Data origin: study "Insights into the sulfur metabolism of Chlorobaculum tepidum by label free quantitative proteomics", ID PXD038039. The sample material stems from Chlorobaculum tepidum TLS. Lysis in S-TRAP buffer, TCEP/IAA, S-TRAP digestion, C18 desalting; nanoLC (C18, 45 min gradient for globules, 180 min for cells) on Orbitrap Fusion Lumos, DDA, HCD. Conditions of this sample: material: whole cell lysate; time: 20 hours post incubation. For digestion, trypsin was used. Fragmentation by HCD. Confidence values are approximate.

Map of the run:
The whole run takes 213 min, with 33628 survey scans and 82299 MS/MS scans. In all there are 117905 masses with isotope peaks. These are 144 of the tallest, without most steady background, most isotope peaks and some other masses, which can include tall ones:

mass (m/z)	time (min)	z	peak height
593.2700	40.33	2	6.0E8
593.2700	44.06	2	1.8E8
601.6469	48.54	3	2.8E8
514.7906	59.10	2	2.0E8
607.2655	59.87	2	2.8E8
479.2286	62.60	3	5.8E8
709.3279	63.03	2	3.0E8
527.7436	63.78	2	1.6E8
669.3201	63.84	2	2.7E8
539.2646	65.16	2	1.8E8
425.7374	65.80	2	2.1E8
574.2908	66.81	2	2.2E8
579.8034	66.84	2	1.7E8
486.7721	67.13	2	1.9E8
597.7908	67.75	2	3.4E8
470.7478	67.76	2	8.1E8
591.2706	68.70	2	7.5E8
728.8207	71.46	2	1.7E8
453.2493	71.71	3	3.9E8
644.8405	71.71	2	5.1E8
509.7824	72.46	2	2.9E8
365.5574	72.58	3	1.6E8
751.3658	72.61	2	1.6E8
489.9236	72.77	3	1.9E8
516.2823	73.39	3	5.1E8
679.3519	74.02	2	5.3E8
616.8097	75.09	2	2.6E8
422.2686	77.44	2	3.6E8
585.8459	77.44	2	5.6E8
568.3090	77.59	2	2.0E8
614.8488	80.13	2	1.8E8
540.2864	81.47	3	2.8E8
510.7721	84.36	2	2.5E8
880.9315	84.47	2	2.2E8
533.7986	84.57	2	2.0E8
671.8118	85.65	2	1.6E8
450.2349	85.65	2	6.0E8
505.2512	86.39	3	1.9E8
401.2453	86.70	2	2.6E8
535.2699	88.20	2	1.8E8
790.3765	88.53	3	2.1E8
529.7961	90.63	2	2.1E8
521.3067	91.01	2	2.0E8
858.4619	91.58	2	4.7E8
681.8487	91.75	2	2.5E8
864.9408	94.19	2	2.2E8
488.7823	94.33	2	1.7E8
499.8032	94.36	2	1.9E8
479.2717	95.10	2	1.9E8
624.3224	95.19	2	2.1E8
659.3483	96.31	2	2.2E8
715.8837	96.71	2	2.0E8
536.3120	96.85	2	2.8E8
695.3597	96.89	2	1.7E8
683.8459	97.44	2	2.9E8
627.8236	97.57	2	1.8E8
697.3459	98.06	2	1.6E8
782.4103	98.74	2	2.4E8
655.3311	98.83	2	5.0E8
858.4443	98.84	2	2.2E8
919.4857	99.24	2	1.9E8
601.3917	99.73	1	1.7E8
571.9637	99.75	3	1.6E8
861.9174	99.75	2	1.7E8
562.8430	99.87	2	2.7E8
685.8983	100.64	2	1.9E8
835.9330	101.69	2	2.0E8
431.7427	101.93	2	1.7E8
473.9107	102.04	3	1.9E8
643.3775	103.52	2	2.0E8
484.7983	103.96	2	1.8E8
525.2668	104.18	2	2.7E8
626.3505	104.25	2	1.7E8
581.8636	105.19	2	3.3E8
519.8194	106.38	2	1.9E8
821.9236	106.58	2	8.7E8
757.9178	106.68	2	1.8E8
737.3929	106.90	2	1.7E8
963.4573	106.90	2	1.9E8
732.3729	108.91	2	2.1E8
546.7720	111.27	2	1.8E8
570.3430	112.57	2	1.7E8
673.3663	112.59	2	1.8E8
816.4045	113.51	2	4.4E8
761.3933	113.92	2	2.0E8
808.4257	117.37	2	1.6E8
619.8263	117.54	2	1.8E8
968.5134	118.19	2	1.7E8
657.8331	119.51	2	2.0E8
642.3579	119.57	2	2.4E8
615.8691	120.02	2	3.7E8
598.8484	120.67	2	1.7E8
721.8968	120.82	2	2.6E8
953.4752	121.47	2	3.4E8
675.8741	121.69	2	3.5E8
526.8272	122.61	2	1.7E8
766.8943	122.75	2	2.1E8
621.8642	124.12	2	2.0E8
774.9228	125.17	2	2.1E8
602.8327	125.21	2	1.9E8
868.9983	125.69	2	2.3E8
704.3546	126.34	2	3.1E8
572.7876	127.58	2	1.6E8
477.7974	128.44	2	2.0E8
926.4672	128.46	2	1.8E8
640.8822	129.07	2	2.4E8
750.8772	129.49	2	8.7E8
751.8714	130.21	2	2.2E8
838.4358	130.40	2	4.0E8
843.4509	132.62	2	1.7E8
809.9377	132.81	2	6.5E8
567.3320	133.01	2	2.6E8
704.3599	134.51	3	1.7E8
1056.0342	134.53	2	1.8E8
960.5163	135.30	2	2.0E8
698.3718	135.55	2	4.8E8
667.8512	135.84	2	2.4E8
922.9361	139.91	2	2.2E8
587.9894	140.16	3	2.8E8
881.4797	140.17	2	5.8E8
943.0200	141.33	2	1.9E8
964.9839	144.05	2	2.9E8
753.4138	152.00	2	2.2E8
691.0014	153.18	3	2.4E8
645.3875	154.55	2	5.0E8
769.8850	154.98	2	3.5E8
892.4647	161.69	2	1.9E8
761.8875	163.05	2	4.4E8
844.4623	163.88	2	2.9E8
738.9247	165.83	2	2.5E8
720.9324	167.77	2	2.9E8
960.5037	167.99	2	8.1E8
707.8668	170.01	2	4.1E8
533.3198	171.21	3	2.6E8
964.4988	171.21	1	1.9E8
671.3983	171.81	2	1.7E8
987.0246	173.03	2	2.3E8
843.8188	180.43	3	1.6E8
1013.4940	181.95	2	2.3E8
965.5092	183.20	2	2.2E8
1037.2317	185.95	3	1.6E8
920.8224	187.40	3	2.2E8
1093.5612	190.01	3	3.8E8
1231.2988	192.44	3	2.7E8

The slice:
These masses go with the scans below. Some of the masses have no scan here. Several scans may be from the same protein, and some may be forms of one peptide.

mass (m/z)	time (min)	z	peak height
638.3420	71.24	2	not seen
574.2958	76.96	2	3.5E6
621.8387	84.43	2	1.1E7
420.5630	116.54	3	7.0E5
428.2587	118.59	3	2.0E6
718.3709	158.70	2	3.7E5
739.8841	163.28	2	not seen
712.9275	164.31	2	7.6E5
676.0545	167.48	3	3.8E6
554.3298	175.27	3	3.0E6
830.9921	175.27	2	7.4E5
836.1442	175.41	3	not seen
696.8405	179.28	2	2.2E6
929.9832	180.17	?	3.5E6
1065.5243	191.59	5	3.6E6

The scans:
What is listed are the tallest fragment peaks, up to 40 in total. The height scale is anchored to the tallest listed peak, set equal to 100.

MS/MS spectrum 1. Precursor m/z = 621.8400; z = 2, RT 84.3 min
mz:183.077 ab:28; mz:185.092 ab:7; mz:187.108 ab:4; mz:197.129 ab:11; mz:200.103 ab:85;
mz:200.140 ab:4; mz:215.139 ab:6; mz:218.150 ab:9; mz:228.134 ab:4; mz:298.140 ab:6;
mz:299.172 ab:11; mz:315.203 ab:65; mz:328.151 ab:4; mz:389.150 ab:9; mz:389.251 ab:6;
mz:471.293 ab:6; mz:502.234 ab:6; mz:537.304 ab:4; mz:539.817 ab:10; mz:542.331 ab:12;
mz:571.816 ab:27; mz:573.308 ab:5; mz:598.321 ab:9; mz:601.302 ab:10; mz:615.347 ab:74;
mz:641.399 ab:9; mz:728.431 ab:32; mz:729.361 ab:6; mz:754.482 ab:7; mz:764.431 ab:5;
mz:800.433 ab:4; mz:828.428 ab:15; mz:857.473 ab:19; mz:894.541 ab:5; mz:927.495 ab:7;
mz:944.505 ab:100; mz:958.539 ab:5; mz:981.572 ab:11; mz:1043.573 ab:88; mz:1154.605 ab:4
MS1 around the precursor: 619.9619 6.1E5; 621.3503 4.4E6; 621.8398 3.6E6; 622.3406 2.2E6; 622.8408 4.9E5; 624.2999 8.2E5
Possible sequences: {"AQVSEIPETIR": "99%"}
Protein: AP (Apurinic or apyrimidinic) endonuclease, xth family (xth, Q8KAM0)
Peak labels:
m/z 389.251: y3
m/z 615.347: y5
m/z 728.431: y6
m/z 857.473: y7
m/z 944.505: y8
m/z 1043.573: y9
m/z 200.103: b2
m/z 299.172: b3
m/z 598.321: y5-NH3
m/z 1154.605: y10-NH3
m/z 183.077: b2-NH3
m/z 187.108: int VS
m/z 200.140: int QV-CO
m/z 215.139: int TI
m/z 228.134: int QV
m/z 328.151: int PET
Probably mixed in: VPSGM[Oxidation]LVAGVPAK, charge 2, m/z 621.35; its peaks: b2 197.129, y2 218.150, y3 315.203, y5 471.293, y6 542.331, b6 601.302, y7 641.399, y8 754.482, b9 828.428, b10 927.495, y10 958.539

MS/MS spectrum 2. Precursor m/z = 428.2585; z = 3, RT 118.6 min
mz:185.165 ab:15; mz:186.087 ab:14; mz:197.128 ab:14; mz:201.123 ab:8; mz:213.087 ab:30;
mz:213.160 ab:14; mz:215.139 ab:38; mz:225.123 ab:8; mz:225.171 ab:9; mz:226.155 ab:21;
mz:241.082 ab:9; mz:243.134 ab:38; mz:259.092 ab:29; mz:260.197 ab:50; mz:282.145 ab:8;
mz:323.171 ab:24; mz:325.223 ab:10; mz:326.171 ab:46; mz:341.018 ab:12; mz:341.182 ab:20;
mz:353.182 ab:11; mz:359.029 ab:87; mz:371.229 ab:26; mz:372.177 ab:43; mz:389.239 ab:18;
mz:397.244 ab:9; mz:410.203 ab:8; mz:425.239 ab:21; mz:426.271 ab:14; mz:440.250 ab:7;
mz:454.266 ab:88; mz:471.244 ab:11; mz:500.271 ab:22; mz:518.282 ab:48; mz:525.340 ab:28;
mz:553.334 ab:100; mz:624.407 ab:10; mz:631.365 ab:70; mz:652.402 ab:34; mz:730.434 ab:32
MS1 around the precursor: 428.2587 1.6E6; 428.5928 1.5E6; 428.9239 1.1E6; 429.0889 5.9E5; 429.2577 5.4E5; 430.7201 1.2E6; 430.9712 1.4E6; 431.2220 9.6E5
Possible sequences: {"KPDIVVLEEIK": "99%"}
Protein: AP (Apurinic or apyrimidinic) endonuclease, xth family (xth, Q8KAM0)
Peak labels:
m/z 260.197: y2
m/z 389.239: y3
m/z 518.282: y4
m/z 631.365: y5
m/z 730.434: y6
m/z 226.155: b2
m/z 341.182: b3
m/z 454.266: b4
m/z 553.334: b5
m/z 652.402: b6
m/z 371.229: y3-H2O
m/z 500.271: y4-H2O
m/z 323.171: b3-H2O
m/z 426.271: a4
m/z 525.340: a5
m/z 624.407: a6
m/z 185.165: int IV-CO
m/z 213.087: int PD
m/z 213.160: int IV
m/z 215.139: int LE-CO
m/z 225.123: int LE-H2O
m/z 241.082: int EE-H2O
m/z 243.134: int LE
m/z 259.092: int EE
m/z 326.171: int PDI
m/z 372.177: int LEE
m/z 425.239: int PDIV
m/z 471.244: int VLEE

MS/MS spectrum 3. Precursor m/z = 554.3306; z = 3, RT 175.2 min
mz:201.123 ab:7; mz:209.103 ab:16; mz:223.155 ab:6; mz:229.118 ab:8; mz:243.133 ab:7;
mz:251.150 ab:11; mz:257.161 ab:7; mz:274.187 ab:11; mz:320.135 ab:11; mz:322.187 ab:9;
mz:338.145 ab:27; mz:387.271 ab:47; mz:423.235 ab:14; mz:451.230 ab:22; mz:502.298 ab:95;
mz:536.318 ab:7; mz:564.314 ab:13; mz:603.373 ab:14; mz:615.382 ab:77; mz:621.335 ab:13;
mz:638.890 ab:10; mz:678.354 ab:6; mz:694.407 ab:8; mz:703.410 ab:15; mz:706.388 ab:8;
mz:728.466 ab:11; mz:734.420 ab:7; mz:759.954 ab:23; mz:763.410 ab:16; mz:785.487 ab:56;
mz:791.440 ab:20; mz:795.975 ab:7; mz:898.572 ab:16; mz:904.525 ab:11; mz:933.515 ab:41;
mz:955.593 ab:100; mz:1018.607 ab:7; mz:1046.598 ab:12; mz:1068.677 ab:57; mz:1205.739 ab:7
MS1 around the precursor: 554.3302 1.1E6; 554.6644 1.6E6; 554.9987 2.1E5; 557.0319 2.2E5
Possible sequences: {"AAIEAHLGLGLLDIVR": "99%"}
Protein: AP (Apurinic or apyrimidinic) endonuclease, xth family (xth, Q8KAM0)
Peak labels:
m/z 274.187: y2
m/z 387.271: y3
m/z 502.298: y4
m/z 615.382: y5
m/z 728.466: y6
m/z 785.487: y7
m/z 898.572: y8
m/z 955.593: y9
m/z 1068.677: y10
m/z 1205.739: y11
m/z 603.373: y11++
m/z 638.890: y12++
m/z 703.410: y13++
m/z 759.954: y14++
m/z 706.388: b7
m/z 763.410: b8
m/z 933.515: b10
m/z 1046.598: b11
m/z 694.407: b14++
m/z 257.161: y2-NH3
m/z 1018.607: a11
m/z 201.123: int LD-CO
m/z 209.103: int AH
m/z 223.155: int HL-CO
m/z 229.118: int LD
m/z 243.133: int IE
m/z 251.150: int HL
m/z 320.135: int EAH-H2O
m/z 322.187: int AHL
m/z 338.145: int EAH
m/z 451.230: int IEAH

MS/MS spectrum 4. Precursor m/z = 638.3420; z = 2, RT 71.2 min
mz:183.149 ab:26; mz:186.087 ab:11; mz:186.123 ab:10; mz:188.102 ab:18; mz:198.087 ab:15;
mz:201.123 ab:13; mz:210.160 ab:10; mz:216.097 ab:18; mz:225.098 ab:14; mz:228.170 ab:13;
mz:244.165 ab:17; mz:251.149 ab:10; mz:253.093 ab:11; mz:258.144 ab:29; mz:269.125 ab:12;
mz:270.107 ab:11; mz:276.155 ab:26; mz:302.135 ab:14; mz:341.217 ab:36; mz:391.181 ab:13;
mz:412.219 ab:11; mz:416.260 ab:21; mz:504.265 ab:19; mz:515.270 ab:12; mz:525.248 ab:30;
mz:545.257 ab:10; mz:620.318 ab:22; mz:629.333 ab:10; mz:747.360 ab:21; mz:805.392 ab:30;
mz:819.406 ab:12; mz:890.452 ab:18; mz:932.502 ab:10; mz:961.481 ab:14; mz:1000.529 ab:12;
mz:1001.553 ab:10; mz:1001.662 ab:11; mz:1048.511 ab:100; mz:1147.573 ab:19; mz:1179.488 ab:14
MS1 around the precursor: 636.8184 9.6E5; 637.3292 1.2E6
Possible sequences: {"KVSGVSVDLDEK": "99%"}
Protein: AP (Apurinic or apyrimidinic) endonuclease, xth family (xth, Q8KAM0)
Peak labels:
m/z 276.155: y2
m/z 391.181: y3
m/z 504.265: y4
m/z 805.392: y7
m/z 961.481: y9
m/z 1048.511: y10
m/z 1147.573: y11
m/z 228.170: b2
m/z 1000.529: b10
m/z 258.144: y2-H2O
m/z 210.160: b2-H2O
m/z 629.333: precursor-H2O++
m/z 302.135: int SVD

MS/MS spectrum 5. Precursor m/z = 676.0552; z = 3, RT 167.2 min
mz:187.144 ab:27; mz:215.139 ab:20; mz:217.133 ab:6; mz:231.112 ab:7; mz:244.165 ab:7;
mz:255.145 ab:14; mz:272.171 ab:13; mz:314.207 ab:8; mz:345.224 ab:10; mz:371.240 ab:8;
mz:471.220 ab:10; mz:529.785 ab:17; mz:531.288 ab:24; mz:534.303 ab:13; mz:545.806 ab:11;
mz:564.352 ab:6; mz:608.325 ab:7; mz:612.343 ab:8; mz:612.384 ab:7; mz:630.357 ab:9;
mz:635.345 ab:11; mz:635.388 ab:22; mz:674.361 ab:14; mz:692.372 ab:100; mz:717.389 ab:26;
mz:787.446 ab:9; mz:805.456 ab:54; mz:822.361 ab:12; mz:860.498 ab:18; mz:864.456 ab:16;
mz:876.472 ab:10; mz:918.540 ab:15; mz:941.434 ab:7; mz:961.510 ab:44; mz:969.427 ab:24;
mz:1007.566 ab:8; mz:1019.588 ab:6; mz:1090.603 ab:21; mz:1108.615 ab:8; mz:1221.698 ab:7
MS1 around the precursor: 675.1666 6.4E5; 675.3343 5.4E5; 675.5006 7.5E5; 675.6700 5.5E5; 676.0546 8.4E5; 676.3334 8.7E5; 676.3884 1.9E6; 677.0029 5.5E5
Possible sequences: {"TLVLHAPQFTLIGTYVPR": "99%"}
Protein: AP (Apurinic or apyrimidinic) endonuclease, xth family (xth, Q8KAM0)
Peak labels:
m/z 272.171: y2
m/z 371.240: y3
m/z 534.303: y4
m/z 635.345: y5
m/z 692.372: y6
m/z 805.456: y7
m/z 918.540: y8
m/z 1019.588: y9
m/z 215.139: b2
m/z 314.207: b3
m/z 564.352: b5
m/z 635.388: b6
m/z 860.498: b8
m/z 1007.566: b9
m/z 1108.615: b10
m/z 1221.698: b11
m/z 255.145: y2-NH3
m/z 674.361: y6-H2O
m/z 787.446: y7-H2O
m/z 1090.603: b10-H2O
m/z 545.806: b10-H2O++
m/z 187.144: a2
Probably mixed in: FM[Oxidation]LHYNFPPFSVGEIGR, charge 3, m/z 676.33; its peaks: y3 345.224, y5 531.288, y6 630.357, y7 717.389, b6 822.361, y8 864.456, y9 961.510, b7 969.427

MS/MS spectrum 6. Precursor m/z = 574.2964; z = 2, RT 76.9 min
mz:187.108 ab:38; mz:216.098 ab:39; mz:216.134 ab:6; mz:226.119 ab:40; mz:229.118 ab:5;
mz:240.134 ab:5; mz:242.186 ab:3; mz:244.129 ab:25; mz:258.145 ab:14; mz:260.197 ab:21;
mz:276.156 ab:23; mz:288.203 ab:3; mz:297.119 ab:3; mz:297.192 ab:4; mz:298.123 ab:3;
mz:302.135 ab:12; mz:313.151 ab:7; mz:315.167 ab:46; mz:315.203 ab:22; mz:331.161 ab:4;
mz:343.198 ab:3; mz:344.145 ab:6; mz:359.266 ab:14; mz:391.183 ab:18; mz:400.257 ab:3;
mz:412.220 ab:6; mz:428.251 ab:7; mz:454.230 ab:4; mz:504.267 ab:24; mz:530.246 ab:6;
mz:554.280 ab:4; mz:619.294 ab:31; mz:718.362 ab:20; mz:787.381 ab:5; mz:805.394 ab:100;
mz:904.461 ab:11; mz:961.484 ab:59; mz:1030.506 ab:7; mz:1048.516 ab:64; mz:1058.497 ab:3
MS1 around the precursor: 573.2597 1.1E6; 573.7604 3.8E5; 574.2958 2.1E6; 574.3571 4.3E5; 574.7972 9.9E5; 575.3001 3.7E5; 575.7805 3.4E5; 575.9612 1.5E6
Compared with scan 4, this peptide measures about 128.09 Da lighter. Shared peaks include scan 4's y2, y3, y4, y7, y9 and y10.
Possible sequences: {"VSGVSVDLDEK": "99%"}
Protein: AP (Apurinic or apyrimidinic) endonuclease, xth family (xth, Q8KAM0)
Peak labels:
m/z 276.156: y2
m/z 391.183: y3
m/z 504.267: y4
m/z 619.294: y5
m/z 718.362: y6
m/z 805.394: y7
m/z 904.461: y8
m/z 961.484: y9
m/z 1048.516: y10
m/z 187.108: b2
m/z 244.129: b3
m/z 343.198: b4
m/z 258.145: y2-H2O
m/z 787.381: y7-H2O
m/z 1030.506: y10-H2O
m/z 226.119: b3-H2O
m/z 412.220: b5-H2O
m/z 216.134: a3
m/z 315.203: a4
m/z 229.118: int DL
m/z 302.135: int SVD
m/z 331.161: int SGVS
m/z 344.145: int DLD

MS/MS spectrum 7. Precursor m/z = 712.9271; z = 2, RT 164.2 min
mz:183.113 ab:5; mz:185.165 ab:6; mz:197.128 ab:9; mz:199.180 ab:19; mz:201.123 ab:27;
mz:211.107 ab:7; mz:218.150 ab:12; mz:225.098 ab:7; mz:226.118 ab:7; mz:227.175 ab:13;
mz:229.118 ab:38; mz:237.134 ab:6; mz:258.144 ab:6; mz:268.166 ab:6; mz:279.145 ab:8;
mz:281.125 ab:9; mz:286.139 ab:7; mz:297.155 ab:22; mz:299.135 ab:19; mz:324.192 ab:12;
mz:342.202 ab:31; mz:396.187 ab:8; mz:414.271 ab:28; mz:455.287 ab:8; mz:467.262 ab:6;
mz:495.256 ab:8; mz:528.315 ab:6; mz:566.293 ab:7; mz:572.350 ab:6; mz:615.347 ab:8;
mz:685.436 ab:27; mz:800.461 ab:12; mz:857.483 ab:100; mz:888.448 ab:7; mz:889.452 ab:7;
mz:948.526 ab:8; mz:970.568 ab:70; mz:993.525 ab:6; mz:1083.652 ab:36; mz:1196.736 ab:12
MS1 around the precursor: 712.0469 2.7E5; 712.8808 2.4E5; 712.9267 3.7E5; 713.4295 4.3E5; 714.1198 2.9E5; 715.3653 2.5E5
Possible sequences: {"EVILLGDINVALR": "99%"}
Protein: AP (Apurinic or apyrimidinic) endonuclease, xth family (xth, Q8KAM0)
Peak labels:
m/z 572.350: y5
m/z 685.436: y6
m/z 800.461: y7
m/z 857.483: y8
m/z 970.568: y9
m/z 1083.652: y10
m/z 1196.736: y11
m/z 229.118: b2
m/z 342.202: b3
m/z 455.287: b4
m/z 211.107: b2-H2O
m/z 324.192: b3-H2O
m/z 201.123: a2
m/z 199.180: int IL-CO
m/z 227.175: int IL
m/z 286.139: int LGD

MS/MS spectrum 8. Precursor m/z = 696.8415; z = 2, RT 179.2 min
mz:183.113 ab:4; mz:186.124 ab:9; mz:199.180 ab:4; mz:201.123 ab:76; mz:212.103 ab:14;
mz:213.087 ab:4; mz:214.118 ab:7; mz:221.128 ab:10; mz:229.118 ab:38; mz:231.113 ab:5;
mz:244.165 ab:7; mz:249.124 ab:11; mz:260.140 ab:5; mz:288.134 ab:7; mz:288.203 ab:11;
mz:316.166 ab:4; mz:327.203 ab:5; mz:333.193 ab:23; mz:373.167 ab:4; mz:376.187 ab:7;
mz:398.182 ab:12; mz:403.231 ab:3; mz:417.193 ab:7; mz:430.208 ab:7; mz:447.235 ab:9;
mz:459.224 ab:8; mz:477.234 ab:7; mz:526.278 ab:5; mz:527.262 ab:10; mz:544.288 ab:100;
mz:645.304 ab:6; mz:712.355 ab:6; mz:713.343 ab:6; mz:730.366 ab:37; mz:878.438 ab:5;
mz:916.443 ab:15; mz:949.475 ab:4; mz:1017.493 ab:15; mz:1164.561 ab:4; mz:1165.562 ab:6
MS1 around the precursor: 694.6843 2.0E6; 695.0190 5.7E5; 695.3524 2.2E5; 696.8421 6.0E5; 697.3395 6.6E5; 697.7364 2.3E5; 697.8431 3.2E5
Possible sequences: {"DLFTWWPNWK": "99%"}
Protein: AP (Apurinic or apyrimidinic) endonuclease, xth family (xth, Q8KAM0)
Peak labels:
m/z 333.193: y2
m/z 447.235: y3
m/z 544.288: y4
m/z 730.366: y5
m/z 916.443: y6
m/z 1017.493: y7
m/z 1164.561: y8
m/z 229.118: b2
m/z 376.187: b3
m/z 477.234: b4
m/z 316.166: y2-NH3
m/z 430.208: y3-NH3
m/z 526.278: y4-H2O
m/z 527.262: y4-NH3
m/z 713.343: y5-NH3
m/z 459.224: b4-H2O
m/z 645.304: b5-H2O
m/z 201.123: a2
m/z 212.103: int PN
m/z 221.128: int FT-CO
m/z 231.113: int FT-H2O
m/z 249.124: int FT
m/z 260.140: int TW-CO
m/z 288.134: int TW
m/z 373.167: int WW
m/z 398.182: int WPN

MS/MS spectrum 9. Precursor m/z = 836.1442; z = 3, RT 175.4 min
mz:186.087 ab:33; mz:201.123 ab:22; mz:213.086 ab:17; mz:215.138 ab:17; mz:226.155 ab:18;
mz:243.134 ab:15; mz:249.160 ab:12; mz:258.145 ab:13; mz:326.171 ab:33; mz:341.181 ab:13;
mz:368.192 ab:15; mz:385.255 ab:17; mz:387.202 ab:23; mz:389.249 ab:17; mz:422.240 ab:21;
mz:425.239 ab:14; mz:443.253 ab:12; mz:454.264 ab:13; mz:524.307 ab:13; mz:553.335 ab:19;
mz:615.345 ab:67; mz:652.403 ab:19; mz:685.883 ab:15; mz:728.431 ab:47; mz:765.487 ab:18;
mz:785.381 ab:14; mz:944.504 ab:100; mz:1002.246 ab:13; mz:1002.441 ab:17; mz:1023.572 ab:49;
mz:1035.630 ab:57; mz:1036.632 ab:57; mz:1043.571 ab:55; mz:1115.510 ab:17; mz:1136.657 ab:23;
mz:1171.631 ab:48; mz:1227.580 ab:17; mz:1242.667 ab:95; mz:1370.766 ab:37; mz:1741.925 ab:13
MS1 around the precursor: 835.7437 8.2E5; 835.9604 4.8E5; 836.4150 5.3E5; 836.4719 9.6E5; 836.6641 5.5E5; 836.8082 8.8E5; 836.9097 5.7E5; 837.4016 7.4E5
Relative to scan 2, the neutral mass is about 1223.66 Da heavier. Recurring here: scan 2's b2, b3, b4, b5 and b6. Shifted by that mass: scan 2's y4 to 1741.925 (y15 here).
Possible sequences: {"KPDIVVLEEIKAQVSEIPETIR": "99%"}
Protein: AP (Apurinic or apyrimidinic) endonuclease, xth family (xth, Q8KAM0)
Peak labels:
m/z 389.249: y3
m/z 615.345: y5
m/z 728.431: y6
m/z 944.504: y8
m/z 1043.571: y9
m/z 1171.631: y10
m/z 1242.667: y11
m/z 1370.766: y12
m/z 685.883: y12++
m/z 1741.925: y15
m/z 226.155: b2
m/z 341.181: b3
m/z 454.264: b4
m/z 553.335: b5
m/z 652.403: b6
m/z 765.487: b7
m/z 1023.572: b9
m/z 1136.657: b10
m/z 213.086: int PD
m/z 215.138: int TI
m/z 243.134: int LE
m/z 326.171: int PDI
m/z 425.239: int PDIV
m/z 524.307: int PDIVV

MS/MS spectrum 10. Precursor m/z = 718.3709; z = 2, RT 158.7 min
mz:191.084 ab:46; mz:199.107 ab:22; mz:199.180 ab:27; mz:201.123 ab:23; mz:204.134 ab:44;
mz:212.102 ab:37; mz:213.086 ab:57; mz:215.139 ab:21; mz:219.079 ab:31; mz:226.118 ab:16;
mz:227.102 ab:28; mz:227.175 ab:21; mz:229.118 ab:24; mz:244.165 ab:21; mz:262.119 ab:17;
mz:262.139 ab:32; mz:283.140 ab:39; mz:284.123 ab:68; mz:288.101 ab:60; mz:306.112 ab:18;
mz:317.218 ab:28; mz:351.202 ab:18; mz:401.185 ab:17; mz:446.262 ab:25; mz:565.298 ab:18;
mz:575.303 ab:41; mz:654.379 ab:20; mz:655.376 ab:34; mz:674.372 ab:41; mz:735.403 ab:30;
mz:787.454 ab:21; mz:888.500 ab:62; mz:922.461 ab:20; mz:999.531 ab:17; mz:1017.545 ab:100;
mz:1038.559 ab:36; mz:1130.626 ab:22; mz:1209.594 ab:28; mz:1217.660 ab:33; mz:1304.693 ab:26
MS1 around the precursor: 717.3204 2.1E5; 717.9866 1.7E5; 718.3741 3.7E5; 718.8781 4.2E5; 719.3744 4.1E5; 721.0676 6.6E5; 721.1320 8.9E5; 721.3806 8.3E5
Possible sequences: {"MSSIETLVEEIGK": "99%"}
Protein: Large ribosomal subunit protein bL12 (rplL, Q8KG16)
Peak labels:
m/z 204.134: y2
m/z 317.218: y3
m/z 446.262: y4
m/z 575.303: y5
m/z 674.372: y6
m/z 787.454: y7
m/z 888.500: y8
m/z 1017.545: y9
m/z 1130.626: y10
m/z 1217.660: y11
m/z 1304.693: y12
m/z 219.079: b2
m/z 306.112: b3
m/z 999.531: y9-H2O
m/z 288.101: b3-H2O
m/z 401.185: b4-H2O
m/z 191.084: a2
m/z 201.123: int SI
m/z 215.139: int TL
m/z 229.118: int VE

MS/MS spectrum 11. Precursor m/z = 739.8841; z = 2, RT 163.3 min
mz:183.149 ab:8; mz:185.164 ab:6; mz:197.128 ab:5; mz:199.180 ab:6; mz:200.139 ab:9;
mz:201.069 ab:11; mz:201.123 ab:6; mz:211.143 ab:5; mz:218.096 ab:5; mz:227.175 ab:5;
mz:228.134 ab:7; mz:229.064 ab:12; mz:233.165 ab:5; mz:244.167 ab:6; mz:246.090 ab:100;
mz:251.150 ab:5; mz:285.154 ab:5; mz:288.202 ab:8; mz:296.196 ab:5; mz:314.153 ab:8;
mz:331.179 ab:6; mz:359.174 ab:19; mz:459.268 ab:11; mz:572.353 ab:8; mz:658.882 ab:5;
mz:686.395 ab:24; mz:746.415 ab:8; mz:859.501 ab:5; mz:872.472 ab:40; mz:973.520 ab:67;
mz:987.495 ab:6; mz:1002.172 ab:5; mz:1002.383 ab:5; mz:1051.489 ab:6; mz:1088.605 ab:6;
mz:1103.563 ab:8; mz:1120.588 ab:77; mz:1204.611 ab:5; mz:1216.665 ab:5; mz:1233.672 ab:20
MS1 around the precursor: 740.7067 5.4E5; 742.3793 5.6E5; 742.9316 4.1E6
Possible sequences: {"MNIFTWNINGIR": "99%"}
Protein: AP (Apurinic or apyrimidinic) endonuclease, xth family (xth, Q8KAM0)
Peak labels:
m/z 288.202: y2
m/z 459.268: y4
m/z 572.353: y5
m/z 686.395: y6
m/z 872.472: y7
m/z 973.520: y8
m/z 1120.588: y9
m/z 1233.672: y10
m/z 246.090: b2
m/z 359.174: b3
m/z 1103.563: y9-NH3
m/z 229.064: b2-NH3
m/z 218.096: a2
m/z 331.179: a3
m/z 200.139: int NI-CO
m/z 228.134: int NI
m/z 285.154: int ING

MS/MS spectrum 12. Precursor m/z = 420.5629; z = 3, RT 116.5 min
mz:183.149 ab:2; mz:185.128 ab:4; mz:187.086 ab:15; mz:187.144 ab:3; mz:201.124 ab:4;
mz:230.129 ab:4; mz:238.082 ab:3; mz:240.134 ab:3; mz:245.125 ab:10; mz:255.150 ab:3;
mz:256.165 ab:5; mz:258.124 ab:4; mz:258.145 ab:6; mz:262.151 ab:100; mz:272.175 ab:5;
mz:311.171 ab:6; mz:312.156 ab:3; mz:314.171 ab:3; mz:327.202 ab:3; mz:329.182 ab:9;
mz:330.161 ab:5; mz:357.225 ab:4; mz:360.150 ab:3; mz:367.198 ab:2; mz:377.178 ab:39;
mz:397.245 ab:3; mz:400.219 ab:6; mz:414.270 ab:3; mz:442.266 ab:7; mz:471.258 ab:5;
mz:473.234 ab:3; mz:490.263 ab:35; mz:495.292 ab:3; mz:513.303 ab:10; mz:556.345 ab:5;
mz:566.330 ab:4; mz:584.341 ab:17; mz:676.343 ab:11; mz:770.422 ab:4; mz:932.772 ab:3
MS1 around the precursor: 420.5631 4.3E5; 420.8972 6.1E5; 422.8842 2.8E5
Possible sequences: {"KEALAAWLDSR": "99%"}
Protein: AP (Apurinic or apyrimidinic) endonuclease, xth family (xth, Q8KAM0)
Peak labels:
m/z 262.151: y2
m/z 377.178: y3
m/z 490.263: y4
m/z 676.343: y5
m/z 258.145: b2
m/z 329.182: b3
m/z 442.266: b4
m/z 513.303: b5
m/z 584.341: b6
m/z 770.422: b7
m/z 245.125: y2-NH3
m/z 360.150: y3-NH3
m/z 473.234: y4-NH3
m/z 330.161: y5-NH3++
m/z 240.134: b2-H2O
m/z 311.171: b3-H2O
m/z 312.156: b3-NH3
m/z 495.292: b5-H2O
m/z 566.330: b6-H2O
m/z 414.270: a4
m/z 556.345: a6
m/z 185.128: int AL
m/z 230.129: int AW-CO
m/z 256.165: int ALA
m/z 258.124: int AW
m/z 314.171: int EAL
m/z 327.202: int ALAA

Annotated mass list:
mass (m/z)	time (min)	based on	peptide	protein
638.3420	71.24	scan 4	KVSGVSVDLDEK	xth
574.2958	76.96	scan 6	VSGVSVDLDEK	xth
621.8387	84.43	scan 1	AQVSEIPETIR	xth
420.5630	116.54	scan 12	KEALAAWLDSR	xth
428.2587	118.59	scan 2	KPDIVVLEEIK	xth
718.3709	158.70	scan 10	MSSIETLVEEIGK	rplL
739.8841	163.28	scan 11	MNIFTWNINGIR	xth
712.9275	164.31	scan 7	EVILLGDINVALR	xth
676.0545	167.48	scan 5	TLVLHAPQFTLIGTYVPR	xth
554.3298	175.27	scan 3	AAIEAHLGLGLLDIVR	xth
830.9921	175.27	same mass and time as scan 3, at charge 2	AAIEAHLGLGLLDIVR	xth
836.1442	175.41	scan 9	KPDIVVLEEIKAQVSEIPETIR	xth
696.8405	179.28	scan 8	DLFTWWPNWK	xth
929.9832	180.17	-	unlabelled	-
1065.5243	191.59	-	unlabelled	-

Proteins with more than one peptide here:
- Scans 1, 2, 3, 4, 5, 6, 7, 8, 9, 11 and 12: 11 peptides of AP (Apurinic or apyrimidinic) endonuclease, xth family (xth, Q8KAM0). These scans cover residues 1-12, 15-47, 93-110, 140-152, 174-189, 197-206 and 229-240 of its 253 residues.